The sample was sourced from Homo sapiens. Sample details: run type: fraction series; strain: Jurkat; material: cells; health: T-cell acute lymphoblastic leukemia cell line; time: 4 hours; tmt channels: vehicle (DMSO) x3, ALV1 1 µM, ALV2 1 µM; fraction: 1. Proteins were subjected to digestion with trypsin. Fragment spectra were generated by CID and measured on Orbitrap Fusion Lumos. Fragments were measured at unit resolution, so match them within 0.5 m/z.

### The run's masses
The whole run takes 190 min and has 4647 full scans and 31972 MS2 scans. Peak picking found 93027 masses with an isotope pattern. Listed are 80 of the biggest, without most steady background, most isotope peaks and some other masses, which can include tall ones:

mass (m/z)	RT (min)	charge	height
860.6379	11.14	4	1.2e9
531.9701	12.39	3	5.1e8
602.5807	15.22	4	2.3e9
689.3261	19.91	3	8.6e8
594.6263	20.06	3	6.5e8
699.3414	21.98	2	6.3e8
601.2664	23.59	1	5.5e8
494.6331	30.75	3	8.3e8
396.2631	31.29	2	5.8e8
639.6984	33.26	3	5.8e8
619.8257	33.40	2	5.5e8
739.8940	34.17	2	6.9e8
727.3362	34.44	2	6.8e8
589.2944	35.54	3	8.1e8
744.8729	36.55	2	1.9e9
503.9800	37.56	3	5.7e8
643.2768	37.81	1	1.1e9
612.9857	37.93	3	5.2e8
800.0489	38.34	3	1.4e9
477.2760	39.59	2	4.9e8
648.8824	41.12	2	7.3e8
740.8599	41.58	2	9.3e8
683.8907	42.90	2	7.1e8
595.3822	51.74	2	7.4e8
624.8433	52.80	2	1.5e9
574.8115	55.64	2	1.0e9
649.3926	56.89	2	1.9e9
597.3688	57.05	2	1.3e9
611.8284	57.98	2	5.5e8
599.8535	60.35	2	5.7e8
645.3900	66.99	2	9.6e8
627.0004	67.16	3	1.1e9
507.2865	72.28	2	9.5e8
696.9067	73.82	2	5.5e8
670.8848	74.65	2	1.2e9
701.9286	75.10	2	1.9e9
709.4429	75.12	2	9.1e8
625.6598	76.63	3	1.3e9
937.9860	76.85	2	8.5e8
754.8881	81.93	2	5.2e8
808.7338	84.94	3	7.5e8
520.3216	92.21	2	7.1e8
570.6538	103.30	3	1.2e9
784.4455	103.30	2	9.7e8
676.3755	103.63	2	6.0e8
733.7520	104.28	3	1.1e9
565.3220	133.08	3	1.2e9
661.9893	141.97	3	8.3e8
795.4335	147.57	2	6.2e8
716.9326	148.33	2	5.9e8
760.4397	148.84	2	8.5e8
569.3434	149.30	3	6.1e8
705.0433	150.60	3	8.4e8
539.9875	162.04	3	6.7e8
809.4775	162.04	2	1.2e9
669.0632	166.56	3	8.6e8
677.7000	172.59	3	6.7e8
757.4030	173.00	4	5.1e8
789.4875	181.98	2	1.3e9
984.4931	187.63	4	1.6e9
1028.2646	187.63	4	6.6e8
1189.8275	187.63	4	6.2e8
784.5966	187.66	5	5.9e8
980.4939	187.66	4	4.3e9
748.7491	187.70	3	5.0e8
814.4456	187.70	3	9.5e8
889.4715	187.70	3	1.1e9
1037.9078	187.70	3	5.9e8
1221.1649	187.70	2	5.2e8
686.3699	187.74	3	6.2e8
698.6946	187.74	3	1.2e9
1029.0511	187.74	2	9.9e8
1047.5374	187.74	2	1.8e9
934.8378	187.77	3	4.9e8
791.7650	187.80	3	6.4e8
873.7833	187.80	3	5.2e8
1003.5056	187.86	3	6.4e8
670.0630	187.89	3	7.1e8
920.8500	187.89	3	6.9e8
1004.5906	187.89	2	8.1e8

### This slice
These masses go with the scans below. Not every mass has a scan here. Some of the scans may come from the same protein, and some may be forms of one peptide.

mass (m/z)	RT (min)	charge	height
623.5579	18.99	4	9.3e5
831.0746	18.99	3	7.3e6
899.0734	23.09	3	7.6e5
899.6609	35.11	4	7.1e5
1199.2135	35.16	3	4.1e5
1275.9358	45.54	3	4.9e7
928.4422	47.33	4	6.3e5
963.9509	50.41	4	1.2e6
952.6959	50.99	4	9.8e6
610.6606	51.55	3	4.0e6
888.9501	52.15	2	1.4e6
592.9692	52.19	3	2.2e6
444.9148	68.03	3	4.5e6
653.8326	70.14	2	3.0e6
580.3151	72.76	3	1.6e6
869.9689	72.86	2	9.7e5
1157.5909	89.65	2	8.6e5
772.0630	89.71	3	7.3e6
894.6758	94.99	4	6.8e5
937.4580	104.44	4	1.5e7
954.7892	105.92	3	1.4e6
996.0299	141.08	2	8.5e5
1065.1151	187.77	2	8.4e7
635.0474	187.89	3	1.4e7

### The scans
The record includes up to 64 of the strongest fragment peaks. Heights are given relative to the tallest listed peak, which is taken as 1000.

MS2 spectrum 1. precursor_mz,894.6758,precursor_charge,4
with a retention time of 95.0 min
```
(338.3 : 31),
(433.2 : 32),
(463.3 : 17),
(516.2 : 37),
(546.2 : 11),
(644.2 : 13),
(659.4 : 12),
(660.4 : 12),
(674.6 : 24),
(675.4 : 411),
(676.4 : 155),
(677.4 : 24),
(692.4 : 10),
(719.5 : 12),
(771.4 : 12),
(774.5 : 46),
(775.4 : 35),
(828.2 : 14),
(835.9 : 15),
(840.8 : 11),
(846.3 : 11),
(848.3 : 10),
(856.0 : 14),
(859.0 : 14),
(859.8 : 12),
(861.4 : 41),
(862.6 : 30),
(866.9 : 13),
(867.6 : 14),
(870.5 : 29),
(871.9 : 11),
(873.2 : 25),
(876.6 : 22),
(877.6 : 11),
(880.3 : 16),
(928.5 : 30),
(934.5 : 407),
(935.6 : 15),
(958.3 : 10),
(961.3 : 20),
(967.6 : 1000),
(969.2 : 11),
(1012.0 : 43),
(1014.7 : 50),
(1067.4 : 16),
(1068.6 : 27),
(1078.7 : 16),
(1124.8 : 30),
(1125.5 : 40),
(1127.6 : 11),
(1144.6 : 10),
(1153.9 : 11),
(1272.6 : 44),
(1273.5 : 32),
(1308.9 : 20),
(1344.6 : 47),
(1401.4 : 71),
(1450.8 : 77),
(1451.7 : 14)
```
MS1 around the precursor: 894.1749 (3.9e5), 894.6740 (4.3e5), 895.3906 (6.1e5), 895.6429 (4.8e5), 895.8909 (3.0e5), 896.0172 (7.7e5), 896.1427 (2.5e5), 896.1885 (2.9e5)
Peak assignments:
338.3 → y4^2
675.4 → y4
676.4 → y4 iso1
774.5 → y5
870.5 → y6-NH3
934.5 → b6
935.6 → b6 iso1
1308.9 → b19^2
Interpretation: [+229.1629]-DTMDLESSSSEEEK[+229.1629]EDDDDALVPDSK[+229.1629] via the M+2 peak (fairly high, 90%)

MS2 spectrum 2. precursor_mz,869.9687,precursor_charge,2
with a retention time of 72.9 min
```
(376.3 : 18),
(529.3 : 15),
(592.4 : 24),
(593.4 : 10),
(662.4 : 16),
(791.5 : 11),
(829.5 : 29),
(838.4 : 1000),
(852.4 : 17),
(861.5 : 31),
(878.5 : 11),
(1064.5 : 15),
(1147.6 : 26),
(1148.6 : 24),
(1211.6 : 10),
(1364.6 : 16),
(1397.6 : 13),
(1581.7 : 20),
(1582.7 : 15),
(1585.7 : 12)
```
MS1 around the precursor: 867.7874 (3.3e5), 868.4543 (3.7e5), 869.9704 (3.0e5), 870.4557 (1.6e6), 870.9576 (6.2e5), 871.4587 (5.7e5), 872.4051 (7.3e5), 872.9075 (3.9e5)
Peak assignments:
376.3 → y1
592.4 → y3
593.4 → y3 iso1
1147.6 → b8
Interpretation: [+229.1629]-QETSMILDSEK[+229.1629] (fairly high, 90%)

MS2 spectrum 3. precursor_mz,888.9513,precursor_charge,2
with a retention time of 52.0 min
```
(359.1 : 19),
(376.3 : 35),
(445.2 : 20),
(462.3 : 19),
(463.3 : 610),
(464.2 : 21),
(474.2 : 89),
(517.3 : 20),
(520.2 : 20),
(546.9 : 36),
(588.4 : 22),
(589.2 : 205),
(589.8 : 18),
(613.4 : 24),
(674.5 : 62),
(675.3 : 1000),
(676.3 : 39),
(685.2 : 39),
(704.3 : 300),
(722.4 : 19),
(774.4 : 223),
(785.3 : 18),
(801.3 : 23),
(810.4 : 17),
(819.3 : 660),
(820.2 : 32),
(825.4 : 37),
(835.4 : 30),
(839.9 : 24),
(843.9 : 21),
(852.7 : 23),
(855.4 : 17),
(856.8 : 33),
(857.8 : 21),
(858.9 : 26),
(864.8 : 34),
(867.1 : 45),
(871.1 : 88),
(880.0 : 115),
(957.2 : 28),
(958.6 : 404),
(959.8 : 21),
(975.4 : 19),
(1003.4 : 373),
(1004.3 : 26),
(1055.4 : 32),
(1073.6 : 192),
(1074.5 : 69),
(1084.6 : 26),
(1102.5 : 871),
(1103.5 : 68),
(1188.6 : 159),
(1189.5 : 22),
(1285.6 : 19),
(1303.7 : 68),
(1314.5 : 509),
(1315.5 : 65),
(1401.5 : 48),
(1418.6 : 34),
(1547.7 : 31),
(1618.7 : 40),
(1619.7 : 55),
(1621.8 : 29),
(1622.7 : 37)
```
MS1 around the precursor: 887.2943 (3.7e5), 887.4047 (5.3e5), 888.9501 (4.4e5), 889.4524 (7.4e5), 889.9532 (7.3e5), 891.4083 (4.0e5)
Peak assignments:
376.3 → y1
445.2 → y2-H2O
463.3 → y2
464.2 → y2 iso1
474.2 → b2
589.2 → b3
675.3 → y4
704.3 → b4
774.4 → y5
801.3 → b5-H2O
819.3 → b5
820.2 → b5 iso1
880.0 → precursor-H2O^2
958.6 → y7
1003.4 → b7
1004.3 → b7 iso1
1073.6 → y8
1084.6 → b8-H2O
1102.5 → b8
1103.5 → b8 iso1
1188.6 → y9
1189.5 → y9 iso1
1285.6 → y10-H2O
1303.7 → y10
1314.5 → b10
1315.5 → b10 iso1
1401.5 → b11
1418.6 → y11
Interpretation: [+229.1629]-EDDDDALVPDSK[+229.1629] (high, 99%)

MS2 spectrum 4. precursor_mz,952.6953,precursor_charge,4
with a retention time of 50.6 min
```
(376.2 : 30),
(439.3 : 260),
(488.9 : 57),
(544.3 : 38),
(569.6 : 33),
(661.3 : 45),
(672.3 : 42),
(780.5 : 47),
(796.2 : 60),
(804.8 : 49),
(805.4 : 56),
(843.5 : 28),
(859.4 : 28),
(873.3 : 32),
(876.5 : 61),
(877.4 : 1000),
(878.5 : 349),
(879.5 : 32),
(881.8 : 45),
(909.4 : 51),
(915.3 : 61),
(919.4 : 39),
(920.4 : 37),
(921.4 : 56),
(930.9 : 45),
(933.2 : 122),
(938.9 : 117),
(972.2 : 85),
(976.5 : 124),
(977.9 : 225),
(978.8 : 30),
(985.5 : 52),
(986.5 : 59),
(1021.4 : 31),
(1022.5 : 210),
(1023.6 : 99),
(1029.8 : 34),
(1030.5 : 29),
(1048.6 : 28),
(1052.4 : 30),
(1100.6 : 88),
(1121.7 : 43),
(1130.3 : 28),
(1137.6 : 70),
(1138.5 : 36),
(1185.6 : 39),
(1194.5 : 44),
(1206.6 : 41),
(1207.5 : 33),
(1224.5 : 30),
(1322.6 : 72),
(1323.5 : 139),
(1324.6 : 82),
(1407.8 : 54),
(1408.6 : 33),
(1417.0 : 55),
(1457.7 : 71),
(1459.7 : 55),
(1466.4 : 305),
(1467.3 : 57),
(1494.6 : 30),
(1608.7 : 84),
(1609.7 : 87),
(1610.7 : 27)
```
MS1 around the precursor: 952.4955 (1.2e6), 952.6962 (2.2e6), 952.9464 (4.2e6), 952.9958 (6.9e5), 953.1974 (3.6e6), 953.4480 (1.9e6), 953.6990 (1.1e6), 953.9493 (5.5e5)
Peak assignments:
376.2 → y1
439.3 → y6^2
488.9 → y7^2
544.3 → b3
672.3 → b4
780.5 → y5
859.4 → y6-H2O
877.4 → y6
878.5 → y6 iso1
921.4 → b17-H2O^2
976.5 → y7
985.5 → b18-H2O^2
1022.5 → b8
1100.6 → y20^2
1137.6 → b9
1138.5 → b9 iso1
1194.5 → b10
1322.6 → b11
1466.4 → b28^2
1494.6 → b13
1608.7 → b14
1609.7 → b14 iso1
Interpretation: [+229.1629]-NAEQN[-17.0265]GPVDGQGDNPGPQAAEQGTDTAVPSDSDK[+229.1629] (very low, 25%) or none of these (medium, 75%)

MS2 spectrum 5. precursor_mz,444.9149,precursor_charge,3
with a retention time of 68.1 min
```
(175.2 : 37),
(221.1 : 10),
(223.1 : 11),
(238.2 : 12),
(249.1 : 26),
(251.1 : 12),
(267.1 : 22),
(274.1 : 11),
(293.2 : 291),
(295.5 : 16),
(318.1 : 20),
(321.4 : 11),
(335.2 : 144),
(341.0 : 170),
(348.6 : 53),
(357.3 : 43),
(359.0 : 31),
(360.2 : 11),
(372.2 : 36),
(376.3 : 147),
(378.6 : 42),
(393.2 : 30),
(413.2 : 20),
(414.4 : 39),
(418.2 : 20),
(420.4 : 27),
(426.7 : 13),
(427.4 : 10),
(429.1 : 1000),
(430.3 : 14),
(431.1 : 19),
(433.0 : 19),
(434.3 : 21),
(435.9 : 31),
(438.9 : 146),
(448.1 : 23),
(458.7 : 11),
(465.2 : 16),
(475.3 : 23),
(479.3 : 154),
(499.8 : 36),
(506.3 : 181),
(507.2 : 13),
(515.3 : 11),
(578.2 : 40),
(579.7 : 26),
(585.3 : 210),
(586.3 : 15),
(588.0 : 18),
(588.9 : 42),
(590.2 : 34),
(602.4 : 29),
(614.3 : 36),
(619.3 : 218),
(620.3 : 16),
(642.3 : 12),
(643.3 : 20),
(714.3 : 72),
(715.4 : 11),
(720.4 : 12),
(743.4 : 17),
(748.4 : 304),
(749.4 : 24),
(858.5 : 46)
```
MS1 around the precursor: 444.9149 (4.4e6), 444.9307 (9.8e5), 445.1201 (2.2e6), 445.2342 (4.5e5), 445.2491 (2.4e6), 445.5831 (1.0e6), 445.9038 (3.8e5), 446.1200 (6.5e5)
Peak assignments:
175.2 → y1
293.2 → y4^2
318.1 → y2-NH3
335.2 → y2
393.2 → b1
414.4 → y6^2
438.9 → precursor-H2O^3
448.1 → y3
499.8 → b6^2
506.3 → b2
507.2 → b2 iso1
585.3 → y4
586.3 → y4 iso1
619.3 → b3
620.3 → b3 iso1
714.3 → y5
715.4 → y5 iso1
748.4 → b4
749.4 → b4 iso1
Interpretation: [+229.1629]-YLLEHLC[+57.0215]R (high, 99%)

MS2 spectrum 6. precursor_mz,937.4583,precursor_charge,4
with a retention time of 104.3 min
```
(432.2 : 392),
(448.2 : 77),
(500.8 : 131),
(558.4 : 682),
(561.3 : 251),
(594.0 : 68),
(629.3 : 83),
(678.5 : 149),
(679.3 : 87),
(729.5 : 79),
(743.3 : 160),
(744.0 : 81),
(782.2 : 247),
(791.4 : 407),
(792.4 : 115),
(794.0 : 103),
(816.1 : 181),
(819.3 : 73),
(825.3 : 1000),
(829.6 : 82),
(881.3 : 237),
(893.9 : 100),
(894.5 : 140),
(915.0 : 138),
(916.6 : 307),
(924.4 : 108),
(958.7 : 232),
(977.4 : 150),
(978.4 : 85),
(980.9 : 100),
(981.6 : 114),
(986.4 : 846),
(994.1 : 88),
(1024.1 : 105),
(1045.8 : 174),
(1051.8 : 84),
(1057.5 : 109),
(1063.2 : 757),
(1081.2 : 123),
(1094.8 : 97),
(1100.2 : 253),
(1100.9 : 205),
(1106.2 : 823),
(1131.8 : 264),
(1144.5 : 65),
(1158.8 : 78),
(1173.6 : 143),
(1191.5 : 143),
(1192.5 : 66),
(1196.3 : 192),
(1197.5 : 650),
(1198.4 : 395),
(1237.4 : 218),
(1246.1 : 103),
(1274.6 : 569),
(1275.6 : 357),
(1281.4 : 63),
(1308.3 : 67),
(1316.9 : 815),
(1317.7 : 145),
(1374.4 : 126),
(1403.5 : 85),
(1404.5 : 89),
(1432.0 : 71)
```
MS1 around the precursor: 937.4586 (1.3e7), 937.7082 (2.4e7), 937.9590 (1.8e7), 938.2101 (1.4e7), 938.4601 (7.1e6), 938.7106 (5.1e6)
Peak assignments:
432.2 → b2
448.2 → y3
500.8 → b7^2
558.4 → b8^2
561.3 → b3
594.0 → b9^2
629.3 → b10^2
729.5 → b5
743.3 → b12^2
782.2 → b18^3
791.4 → y6
792.4 → y6 iso1
794.0 → b13^2
825.3 → b19^3
829.6 → b14^2
881.3 → b21^3 or y13^2
893.9 → b15^2
916.6 → y23^3 or y14^2
924.4 → b22^3
958.7 → b16^2
977.4 → y8
978.4 → y8 iso1
980.9 → y15^2
986.4 → b24^3
994.1 → b17^2
1024.1 → b25^3
1045.8 → y16^2
1063.2 → y27^3
1081.2 → y17^2
1106.2 → y28^3
1131.8 → y18^2
1144.5 → y29^3
1196.3 → y19^2
1274.6 → y11
1275.6 → y11 iso1
1281.4 → y21^2
1316.9 → y22^2
1374.4 → y23^2
1403.5 → y12
1404.5 → y12 iso1
1432.0 → y24^2
Interpretation: [+229.1629]-SDEPARDDAAVETAEEAK[+229.1629]EPAEADITELC[+57.0215]R (high, 99%)

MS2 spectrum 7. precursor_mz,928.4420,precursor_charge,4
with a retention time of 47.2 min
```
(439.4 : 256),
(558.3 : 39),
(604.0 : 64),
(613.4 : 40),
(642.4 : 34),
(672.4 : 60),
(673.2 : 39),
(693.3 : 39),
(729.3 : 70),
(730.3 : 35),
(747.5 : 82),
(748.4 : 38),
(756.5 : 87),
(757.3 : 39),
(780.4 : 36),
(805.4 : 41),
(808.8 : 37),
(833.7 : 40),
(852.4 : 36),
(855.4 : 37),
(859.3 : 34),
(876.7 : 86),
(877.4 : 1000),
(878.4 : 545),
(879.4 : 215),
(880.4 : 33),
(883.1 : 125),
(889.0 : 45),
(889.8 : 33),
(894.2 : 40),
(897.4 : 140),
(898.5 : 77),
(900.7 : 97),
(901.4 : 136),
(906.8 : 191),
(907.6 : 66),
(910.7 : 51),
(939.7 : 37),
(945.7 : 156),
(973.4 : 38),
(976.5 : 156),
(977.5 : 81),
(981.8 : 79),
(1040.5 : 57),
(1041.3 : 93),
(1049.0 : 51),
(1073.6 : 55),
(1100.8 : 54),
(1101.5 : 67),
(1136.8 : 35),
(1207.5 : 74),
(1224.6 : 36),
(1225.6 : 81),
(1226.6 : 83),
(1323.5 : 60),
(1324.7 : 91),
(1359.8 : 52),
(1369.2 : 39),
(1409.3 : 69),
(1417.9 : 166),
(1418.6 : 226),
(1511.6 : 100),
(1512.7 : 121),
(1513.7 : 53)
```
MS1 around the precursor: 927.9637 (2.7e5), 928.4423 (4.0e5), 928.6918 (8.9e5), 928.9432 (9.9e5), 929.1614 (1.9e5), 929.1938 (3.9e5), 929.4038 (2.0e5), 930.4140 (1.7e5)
Peak assignments:
439.4 → y6^2
558.3 → b3
672.4 → b4
693.3 → y4
729.3 → b5
730.3 → b5 iso1
756.5 → b13^2
780.4 → y5
859.3 → y6-H2O
877.4 → y6
878.4 → y6 iso1
976.5 → y7
977.5 → y7 iso1
1040.5 → b8
1207.5 → b10-H2O
1224.6 → b23^2
1225.6 → b10
1417.9 → b27^2
1511.6 → b13
Interpretation: [+229.1629]-AEQNGPVDGQGDNPGPQAAEQGTDTAVPSDSDK[+229.1629] (fairly high, 90%)

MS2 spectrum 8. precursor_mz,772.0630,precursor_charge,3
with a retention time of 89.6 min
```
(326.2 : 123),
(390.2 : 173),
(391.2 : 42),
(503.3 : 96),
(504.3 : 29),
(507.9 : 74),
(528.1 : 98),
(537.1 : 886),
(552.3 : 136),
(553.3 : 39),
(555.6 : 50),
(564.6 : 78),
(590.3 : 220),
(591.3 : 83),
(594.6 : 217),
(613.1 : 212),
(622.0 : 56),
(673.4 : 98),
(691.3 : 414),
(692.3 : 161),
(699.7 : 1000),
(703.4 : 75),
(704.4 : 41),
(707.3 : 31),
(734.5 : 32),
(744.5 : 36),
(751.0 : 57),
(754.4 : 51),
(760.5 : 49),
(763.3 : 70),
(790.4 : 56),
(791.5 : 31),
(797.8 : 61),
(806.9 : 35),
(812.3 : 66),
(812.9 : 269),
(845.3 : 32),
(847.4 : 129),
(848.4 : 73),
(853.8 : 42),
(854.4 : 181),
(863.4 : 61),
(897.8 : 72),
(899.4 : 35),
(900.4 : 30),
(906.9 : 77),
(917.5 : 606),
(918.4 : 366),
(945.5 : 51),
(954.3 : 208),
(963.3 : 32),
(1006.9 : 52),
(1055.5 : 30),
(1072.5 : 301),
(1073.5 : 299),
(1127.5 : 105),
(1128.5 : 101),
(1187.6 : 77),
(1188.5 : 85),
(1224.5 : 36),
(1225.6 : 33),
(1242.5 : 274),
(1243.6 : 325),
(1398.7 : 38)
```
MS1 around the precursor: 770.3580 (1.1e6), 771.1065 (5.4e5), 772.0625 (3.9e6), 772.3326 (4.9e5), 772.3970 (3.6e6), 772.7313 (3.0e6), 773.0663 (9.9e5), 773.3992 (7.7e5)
Peak assignments:
390.2 → y3
391.2 → y3 iso1
503.3 → y4
504.3 → y4 iso1
537.1 → y10^2
590.3 → y5 or b4
594.6 → y11^2
673.4 → b5-H2O
691.3 → b5
692.3 → b5 iso1
699.7 → y13^2
703.4 → y6
704.4 → y6 iso1
734.5 → b12^2
790.4 → y7
791.5 → y7 iso1
812.3 → y15^2
847.4 → y8
848.4 → y8 iso1
899.4 → b7-H2O
917.5 → b7
918.4 → b7 iso1
1055.5 → y10-NH3
1072.5 → y10
1127.5 → b9
1187.6 → y11
1224.5 → b10-H2O
1225.6 → b10-H2O iso1
1242.5 → b10
Interpretation: [+229.1629]-SDTGTPEPLDPQGSLSLSQR (high, 99%)

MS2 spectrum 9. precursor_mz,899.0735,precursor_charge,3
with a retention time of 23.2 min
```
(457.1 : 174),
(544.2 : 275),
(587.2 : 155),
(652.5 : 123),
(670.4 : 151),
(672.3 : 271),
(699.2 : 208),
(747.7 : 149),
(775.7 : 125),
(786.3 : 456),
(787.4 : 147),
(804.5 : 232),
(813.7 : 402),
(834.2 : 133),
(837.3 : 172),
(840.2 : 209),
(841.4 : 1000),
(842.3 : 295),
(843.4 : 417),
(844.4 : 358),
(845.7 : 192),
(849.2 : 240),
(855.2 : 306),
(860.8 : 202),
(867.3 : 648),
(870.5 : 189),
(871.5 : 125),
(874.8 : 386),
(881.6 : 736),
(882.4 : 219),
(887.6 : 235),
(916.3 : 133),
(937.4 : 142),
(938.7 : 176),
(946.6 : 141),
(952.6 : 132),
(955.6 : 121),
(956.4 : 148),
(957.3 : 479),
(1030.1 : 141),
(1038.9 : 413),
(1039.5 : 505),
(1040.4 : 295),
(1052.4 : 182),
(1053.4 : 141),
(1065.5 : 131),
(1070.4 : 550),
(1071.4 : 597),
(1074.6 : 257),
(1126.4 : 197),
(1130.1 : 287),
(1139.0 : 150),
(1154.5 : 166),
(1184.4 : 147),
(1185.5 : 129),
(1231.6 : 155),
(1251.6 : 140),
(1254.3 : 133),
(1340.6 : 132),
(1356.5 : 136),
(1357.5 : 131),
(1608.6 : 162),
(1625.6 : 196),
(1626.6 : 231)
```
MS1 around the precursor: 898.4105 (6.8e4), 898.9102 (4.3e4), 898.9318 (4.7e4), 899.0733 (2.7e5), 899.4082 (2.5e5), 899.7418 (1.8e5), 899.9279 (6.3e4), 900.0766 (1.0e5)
Peak assignments:
544.2 → b3
672.3 → b4
786.3 → b5
787.4 → b5 iso1
804.5 → b14-H2O^2
813.7 → b14^2
843.4 → b6
881.6 → b16-H2O^2
916.3 → y9
1038.9 → b19^2
1039.5 → b8
1040.4 → b8 iso1
1070.4 → y11
1139.0 → b21^2
1154.5 → b9
1184.4 → y12
1185.5 → y12 iso1
1356.5 → y14
1357.5 → y14 iso1
1625.6 → b14
1626.6 → b14 iso1
Interpretation: [+229.1629]-NAEQNGPVDGQGDNPGPQAAEQGTD (fairly high, 90%)

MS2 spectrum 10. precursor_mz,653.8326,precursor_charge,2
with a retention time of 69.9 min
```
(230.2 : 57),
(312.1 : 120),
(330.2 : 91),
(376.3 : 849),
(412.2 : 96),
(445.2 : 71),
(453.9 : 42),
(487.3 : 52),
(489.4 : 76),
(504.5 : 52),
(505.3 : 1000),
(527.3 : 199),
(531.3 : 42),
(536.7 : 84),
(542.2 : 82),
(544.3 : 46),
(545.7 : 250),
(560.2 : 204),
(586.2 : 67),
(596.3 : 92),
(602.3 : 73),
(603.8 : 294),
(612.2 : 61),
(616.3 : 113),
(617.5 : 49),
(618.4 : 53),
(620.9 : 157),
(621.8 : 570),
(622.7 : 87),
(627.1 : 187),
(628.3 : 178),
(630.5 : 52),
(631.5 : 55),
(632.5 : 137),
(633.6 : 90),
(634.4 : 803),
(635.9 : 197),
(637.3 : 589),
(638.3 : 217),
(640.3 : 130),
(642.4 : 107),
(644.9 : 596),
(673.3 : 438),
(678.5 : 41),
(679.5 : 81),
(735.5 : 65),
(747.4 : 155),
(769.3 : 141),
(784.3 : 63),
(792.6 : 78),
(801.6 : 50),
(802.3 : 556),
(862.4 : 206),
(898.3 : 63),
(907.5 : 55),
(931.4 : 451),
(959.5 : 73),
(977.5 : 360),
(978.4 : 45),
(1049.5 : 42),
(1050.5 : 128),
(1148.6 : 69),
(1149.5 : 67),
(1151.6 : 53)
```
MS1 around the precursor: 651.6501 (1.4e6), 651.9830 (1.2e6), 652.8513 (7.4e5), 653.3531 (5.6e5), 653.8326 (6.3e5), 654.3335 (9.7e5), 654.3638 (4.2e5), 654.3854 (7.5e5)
Peak assignments: -
Interpretation: none found

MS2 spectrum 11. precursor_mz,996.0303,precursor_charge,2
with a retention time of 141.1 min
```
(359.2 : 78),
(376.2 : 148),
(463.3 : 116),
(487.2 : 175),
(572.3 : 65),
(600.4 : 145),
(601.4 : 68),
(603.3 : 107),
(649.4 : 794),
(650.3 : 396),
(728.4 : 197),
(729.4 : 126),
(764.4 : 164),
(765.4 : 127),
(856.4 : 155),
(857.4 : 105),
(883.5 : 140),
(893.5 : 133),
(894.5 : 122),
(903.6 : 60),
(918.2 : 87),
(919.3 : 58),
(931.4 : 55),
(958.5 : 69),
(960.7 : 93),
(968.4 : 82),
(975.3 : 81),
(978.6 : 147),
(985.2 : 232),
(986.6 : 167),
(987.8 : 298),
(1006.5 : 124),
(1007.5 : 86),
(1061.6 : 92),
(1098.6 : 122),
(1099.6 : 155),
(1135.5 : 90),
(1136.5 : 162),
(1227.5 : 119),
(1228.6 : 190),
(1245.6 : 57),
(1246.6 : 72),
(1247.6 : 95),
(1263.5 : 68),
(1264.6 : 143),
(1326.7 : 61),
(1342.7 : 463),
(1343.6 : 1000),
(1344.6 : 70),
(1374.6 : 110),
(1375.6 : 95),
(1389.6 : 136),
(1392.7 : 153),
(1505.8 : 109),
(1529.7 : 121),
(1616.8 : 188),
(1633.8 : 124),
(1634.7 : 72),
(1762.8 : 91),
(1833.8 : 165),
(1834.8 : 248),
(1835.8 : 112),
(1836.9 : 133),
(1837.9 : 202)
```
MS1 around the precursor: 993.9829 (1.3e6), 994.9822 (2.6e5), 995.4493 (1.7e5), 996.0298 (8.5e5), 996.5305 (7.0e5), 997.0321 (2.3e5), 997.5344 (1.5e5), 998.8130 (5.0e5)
Peak assignments:
376.2 → y1
463.3 → y2
487.2 → b2
572.3 → a3
600.4 → b3
601.4 → b3 iso1
649.4 → y3
650.3 → y3 iso1
728.4 → b4
764.4 → y4
856.4 → b5
857.4 → b5 iso1
893.5 → y5
968.4 → b6-NH3
1006.5 → y6
1007.5 → y6 iso1
1098.6 → b7
1135.5 → y7
1227.5 → b8
1245.6 → y8-H2O
1246.6 → y8-NH3
1263.5 → y8
1342.7 → b9
1374.6 → y9-NH3
1375.6 → y9-NH3 iso1
Interpretation: [+229.1629]-EQLQQEIEDWSK[+229.1629] (high, 99%)

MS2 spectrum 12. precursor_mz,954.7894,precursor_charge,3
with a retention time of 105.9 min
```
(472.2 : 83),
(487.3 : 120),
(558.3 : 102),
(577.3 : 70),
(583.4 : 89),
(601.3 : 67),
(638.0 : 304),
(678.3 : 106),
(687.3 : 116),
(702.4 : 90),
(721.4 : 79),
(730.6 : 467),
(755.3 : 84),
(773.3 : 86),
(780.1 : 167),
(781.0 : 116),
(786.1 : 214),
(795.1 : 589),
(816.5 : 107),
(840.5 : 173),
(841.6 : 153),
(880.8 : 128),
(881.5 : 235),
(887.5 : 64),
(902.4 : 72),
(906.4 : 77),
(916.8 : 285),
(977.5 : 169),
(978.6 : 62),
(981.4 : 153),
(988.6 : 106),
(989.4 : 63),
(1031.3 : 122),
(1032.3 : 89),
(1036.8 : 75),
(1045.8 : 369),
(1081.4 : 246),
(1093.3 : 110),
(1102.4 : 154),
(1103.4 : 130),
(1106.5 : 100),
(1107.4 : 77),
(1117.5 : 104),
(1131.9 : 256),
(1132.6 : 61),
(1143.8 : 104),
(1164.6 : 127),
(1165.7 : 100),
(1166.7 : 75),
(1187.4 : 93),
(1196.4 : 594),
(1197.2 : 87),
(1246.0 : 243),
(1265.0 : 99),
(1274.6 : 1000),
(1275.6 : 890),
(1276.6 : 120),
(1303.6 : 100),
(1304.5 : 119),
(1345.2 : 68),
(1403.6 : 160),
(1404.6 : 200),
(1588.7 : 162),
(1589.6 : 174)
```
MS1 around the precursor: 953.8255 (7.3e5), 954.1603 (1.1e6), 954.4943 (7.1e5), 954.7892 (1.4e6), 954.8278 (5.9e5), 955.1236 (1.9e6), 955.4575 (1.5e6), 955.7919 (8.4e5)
Against scan 6, the neutral mass is about 884.46 Da lighter. Shared peaks include that scan's y8, y11, y12, y15^2, y16^2, y17^2, y18^2 and y19^2.
Peak assignments:
472.2 → b5
577.3 → y4
601.3 → b6
638.0 → y11^2
678.3 → y5
702.4 → y12^2 or b7
721.4 → b12-H2O^2
730.6 → b12^2
755.3 → b8-H2O
773.3 → b8
786.1 → b13-H2O^2
795.1 → b13^2
880.8 → y13^2
902.4 → b9
906.4 → y7
916.8 → y14^2 or y23^3
977.5 → y8
978.6 → y8 iso1
981.4 → y15^2
1031.3 → b10
1032.3 → b10 iso1
1045.8 → y16^2
1081.4 → y17^2
1093.3 → b19^2
1102.4 → b11
1103.4 → b11 iso1
1106.5 → y9
1107.4 → y9 iso1
1131.9 → y18^2
1143.8 → b20^2
1196.4 → y19^2
1246.0 → y20^2
1265.0 → b22^2
1274.6 → y11
1275.6 → y11 iso1
1403.6 → y12
1588.7 → b13
1589.6 → b13 iso1
Interpretation: DDAAVETAEEAK[+229.1629]EPAEADITELC[+57.0215]R (high, 99%)

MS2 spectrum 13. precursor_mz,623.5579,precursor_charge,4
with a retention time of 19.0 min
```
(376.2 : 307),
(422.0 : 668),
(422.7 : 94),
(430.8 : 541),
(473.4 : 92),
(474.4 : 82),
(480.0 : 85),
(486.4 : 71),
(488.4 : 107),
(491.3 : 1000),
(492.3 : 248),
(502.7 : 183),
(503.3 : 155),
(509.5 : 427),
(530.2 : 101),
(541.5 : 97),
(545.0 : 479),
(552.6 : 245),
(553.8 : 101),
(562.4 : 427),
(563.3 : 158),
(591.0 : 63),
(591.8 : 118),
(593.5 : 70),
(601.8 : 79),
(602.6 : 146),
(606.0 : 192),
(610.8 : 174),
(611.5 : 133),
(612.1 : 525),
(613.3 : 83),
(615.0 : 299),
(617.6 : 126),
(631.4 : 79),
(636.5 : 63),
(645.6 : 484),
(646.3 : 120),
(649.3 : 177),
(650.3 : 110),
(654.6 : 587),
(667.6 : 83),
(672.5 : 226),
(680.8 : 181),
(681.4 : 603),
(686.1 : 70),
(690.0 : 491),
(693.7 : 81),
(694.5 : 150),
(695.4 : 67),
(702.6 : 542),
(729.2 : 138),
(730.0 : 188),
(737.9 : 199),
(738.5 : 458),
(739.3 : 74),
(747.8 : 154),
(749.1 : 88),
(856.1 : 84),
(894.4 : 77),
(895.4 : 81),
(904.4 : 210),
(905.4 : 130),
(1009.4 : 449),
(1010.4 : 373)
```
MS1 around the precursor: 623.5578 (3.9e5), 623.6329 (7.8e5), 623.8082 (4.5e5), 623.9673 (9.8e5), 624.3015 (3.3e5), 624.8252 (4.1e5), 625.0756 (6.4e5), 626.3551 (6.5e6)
Peak assignments:
376.2 → y1
430.8 → y10^3
530.2 → y13^3
601.8 → b10^2
611.5 → y15^3
636.5 → y10-H2O^2
645.6 → y10^2
686.1 → b12-H2O^2
702.6 → y11^2
737.9 → y12^2
904.4 → b7
905.4 → b7 iso1
Interpretation: [+229.1629]-GGNDSDELANGEVGGDRNEK[+229.1629] (fairly high, 90%)

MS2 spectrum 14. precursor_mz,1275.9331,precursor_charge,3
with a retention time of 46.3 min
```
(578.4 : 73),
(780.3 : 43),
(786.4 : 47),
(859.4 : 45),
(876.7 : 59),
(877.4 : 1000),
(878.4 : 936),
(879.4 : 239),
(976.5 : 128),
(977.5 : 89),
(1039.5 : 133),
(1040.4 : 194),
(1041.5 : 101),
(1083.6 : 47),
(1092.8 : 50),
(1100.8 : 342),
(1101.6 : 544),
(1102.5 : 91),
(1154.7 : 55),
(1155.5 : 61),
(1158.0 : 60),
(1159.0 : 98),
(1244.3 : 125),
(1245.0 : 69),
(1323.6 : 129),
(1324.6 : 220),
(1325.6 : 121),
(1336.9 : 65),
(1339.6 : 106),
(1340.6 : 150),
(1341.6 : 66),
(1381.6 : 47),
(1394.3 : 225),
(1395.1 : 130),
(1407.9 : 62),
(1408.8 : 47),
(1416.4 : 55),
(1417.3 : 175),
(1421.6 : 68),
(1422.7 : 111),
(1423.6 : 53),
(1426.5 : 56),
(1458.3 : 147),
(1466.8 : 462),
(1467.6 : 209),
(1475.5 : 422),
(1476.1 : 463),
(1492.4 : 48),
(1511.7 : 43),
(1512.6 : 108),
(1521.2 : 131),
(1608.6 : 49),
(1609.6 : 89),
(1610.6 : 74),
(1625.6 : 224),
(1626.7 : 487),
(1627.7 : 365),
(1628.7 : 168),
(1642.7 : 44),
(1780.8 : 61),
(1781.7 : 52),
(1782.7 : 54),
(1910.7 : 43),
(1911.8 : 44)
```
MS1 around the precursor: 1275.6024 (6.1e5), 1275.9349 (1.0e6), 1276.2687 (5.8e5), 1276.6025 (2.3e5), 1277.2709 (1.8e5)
Peak assignments:
578.4 → y3
780.3 → y5
786.4 → b5
859.4 → y6-H2O
877.4 → y6
976.5 → y7
977.5 → y7 iso1
1039.5 → b8
1100.8 → y20^2
1154.7 → b9
1158.0 → y21^2
1244.3 → y23^2
1336.9 → y25^2
1339.6 → b11 or b25^2
1394.3 → y26^2
1421.6 → y12
1475.5 → b28^2
1492.4 → y28^2
1511.7 → b13
1521.2 → y29^2
1608.6 → b14-H2O
1609.6 → b14-NH3
1610.6 → b14-NH3 iso1
1626.7 → b14
1627.7 → b14 iso1
1780.8 → b16
1781.7 → b16 iso1
Interpretation: [+229.1629]-NAEQNGPVDGQGDN[+0.9840]PGPQAAEQGTDTAVPSDSDK[+229.1629] (low, 40%) or [+229.1629]-NAEQN[+0.9840]GPVDGQGDNPGPQAAEQGTDTAVPSDSDK[+229.1629] (very low, 15%) or [+229.1629]-NAEQNGPVDGQ[+0.9840]GDNPGPQAAEQGTDTAVPSDSDK[+229.1629] (very low, 10%) or [+229.1629]-NAEQNGPVDGQGDNPGPQAAEQ[+0.9840]GTDTAVPSDSDK[+229.1629] (very low, 5%) or none of these (very low, 30%)

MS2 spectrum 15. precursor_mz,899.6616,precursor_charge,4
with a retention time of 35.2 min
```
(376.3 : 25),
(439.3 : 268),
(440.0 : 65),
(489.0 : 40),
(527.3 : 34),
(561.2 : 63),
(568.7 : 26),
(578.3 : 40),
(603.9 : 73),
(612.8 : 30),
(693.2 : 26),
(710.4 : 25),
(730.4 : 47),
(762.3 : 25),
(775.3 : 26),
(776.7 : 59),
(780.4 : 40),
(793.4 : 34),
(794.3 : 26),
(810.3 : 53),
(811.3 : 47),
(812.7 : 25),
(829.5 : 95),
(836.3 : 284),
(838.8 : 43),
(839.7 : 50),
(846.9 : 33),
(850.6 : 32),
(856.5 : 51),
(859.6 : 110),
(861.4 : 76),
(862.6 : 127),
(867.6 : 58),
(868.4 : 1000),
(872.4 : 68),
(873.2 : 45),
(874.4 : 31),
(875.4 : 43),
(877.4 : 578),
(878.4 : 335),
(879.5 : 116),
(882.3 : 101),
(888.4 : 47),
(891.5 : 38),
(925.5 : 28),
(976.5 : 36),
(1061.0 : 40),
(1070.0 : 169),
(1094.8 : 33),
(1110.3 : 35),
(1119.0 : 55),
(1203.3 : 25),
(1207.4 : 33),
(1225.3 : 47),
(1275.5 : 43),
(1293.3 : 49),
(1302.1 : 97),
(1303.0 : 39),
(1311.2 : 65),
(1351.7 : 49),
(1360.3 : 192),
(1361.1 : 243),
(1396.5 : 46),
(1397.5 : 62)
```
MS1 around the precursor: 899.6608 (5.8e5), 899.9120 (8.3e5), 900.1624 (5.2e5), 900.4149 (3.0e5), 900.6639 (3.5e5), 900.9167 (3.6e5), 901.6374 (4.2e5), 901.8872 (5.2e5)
Relative to scan 7, this peptide measures about 115.12 Da lighter. Recurring here: scan 7's y5, y6, y6^2 and y7. Shifted by that mass, divided by the ion's charge: scan 7's b8 to 925.5 (b9 here), b13 to 1396.5 (b14 here), b27^2 to 1360.3 (b28^2 here), y4 to 578.3 (y3 here).
Peak assignments:
376.3 → y1
439.3 → y6^2
578.3 → y3
780.4 → y5
793.4 → b8-NH3
810.3 → b8
859.6 → y6-H2O
877.4 → y6
878.4 → y6 iso1
888.4 → b18^2
925.5 → b9
976.5 → y7
1360.3 → b28^2
1396.5 → b14
Interpretation: NAEQNGPVDGQGDNPGPQAAEQGTDTAVPSDSDK[+229.1629] (fairly high, 90%)

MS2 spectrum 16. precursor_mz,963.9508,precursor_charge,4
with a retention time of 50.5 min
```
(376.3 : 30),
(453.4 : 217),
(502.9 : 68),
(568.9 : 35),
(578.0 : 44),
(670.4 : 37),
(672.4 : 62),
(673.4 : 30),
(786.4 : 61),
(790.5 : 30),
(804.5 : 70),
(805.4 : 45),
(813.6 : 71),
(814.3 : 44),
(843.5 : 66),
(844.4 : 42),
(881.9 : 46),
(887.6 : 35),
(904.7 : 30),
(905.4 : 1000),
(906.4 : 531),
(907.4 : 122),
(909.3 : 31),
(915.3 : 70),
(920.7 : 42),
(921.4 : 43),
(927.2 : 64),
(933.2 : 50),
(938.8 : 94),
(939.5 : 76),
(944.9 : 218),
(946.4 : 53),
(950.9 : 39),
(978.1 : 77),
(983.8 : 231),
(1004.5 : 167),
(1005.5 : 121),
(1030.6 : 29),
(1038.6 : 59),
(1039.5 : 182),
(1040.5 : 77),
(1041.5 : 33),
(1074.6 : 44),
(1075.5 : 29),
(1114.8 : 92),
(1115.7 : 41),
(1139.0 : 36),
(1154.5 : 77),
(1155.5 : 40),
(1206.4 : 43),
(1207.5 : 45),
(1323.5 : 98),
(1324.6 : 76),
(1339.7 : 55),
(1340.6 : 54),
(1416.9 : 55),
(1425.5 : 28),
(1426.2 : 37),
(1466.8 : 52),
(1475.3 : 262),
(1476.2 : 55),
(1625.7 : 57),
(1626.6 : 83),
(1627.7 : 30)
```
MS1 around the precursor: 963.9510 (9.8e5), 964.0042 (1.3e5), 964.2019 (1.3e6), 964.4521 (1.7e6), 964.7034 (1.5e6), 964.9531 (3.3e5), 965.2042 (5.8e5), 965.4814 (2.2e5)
Peak assignments:
376.3 → y1
453.4 → y6^2
502.9 → y7^2
672.4 → b4
673.4 → b4 iso1
786.4 → b5
790.5 → y5-H2O
843.5 → b6
844.4 → b6 iso1
905.4 → y6
906.4 → y6 iso1
938.8 → b17^2
1004.5 → y7
1005.5 → y7 iso1
1038.6 → b19^2
1039.5 → b8
1040.5 → b8 iso1
1114.8 → y20^2
1154.5 → b9
1155.5 → b9 iso1
1339.7 → b11
1340.6 → b11 iso1
1625.7 → b14
Interpretation: [+229.1629]-NAEQNGPVDGQGDNPGPQAAEQGTDTAVPS[+27.9949]DSDK[+229.1629] (very low, 25%) or [+229.1629]-NAEQNGPVDGQGDNPGPQAAEQGTDTAVPSDS[+27.9949]DK[+229.1629] (very low, 10%) or none of these (medium, 65%)

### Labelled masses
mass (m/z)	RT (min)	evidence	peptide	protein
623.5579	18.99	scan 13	[+229.1629]-GGNDSDELANGEVGGDRNEK[+229.1629]	MIA3
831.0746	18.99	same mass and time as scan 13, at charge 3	[+229.1629]-GGNDSDELANGEVGGDRNEK[+229.1629]	MIA3
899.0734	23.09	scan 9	[+229.1629]-NAEQNGPVDGQGDNPGPQAAEQGTD	HSPA4
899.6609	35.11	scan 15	NAEQNGPVDGQGDNPGPQAAEQGTDTAVPSDSDK[+229.1629]	HSPA4
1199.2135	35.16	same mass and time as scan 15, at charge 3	NAEQNGPVDGQGDNPGPQAAEQGTDTAVPSDSDK[+229.1629]	HSPA4
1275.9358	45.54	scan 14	[+229.1629]-NAEQNGPVDGQGDN[+0.9840]PGPQAAEQGTDTAVPSDSDK[+229.1629] (only a guess)	HSPA4, if the peptide is right
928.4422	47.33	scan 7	[+229.1629]-AEQNGPVDGQGDNPGPQAAEQGTDTAVPSDSDK[+229.1629]	HSPA4
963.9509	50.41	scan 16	[+229.1629]-NAEQNGPVDGQGDNPGPQAAEQGTDTAVPS[+27.9949]DSDK[+229.1629] (only a guess)	HSPA4, if the peptide is right
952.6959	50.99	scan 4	[+229.1629]-NAEQN[-17.0265]GPVDGQGDNPGPQAAEQGTDTAVPSDSDK[+229.1629] (only a guess)	HSPA4, if the peptide is right
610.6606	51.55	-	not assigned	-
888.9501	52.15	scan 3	[+229.1629]-EDDDDALVPDSK[+229.1629]	MIA3
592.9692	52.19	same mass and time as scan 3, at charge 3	[+229.1629]-EDDDDALVPDSK[+229.1629]	MIA3
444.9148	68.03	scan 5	[+229.1629]-YLLEHLC[+57.0215]R	ARHGAP9
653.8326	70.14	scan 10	not assigned	-
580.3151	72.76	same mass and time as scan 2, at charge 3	[+229.1629]-QETSMILDSEK[+229.1629]	MIA3
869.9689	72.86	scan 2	[+229.1629]-QETSMILDSEK[+229.1629]	MIA3
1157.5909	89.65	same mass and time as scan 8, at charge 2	[+229.1629]-SDTGTPEPLDPQGSLSLSQR	ARHGAP9
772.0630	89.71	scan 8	[+229.1629]-SDTGTPEPLDPQGSLSLSQR	ARHGAP9
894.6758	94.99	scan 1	[+229.1629]-DTMDLESSSSEEEK[+229.1629]EDDDDALVPDSK[+229.1629] via the M+2 peak	MIA3
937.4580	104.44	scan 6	[+229.1629]-SDEPARDDAAVETAEEAK[+229.1629]EPAEADITELC[+57.0215]R	BLOC1S2
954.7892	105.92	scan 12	DDAAVETAEEAK[+229.1629]EPAEADITELC[+57.0215]R	BLOC1S2
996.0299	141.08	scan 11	[+229.1629]-EQLQQEIEDWSK[+229.1629]	MIA3
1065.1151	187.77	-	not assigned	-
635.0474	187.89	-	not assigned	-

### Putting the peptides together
- Scans 1, 2, 3, 11 and 13: 5 peptides of Transport and Golgi organization protein 1 homolog (MIA3, Q5JRA6). These scans cover residues 399-424, 780-790, 1361-1372 and 1427-1446 of its 1907 residues.
- Scans 5 and 8: 2 peptides of Rho GTPase-activating protein 9 (ARHGAP9, Q9BRR9). These scans cover residues 279-298 and 687-694 of its 750 residues.
- Scans 6 and 12: 2 peptides of Biogenesis of lysosome-related organelles complex 1 subunit 2 (BLOC1S2, Q6QNY1). These scans cover residues 13-42 of its 142 residues.
- Scans 7, 9 and 15: 3 peptides of Heat shock 70 kDa protein 4 (HSPA4, P34932). These scans cover residues 799-832 of its 840 residues. Scans 4, 14 and 16 may belong here too.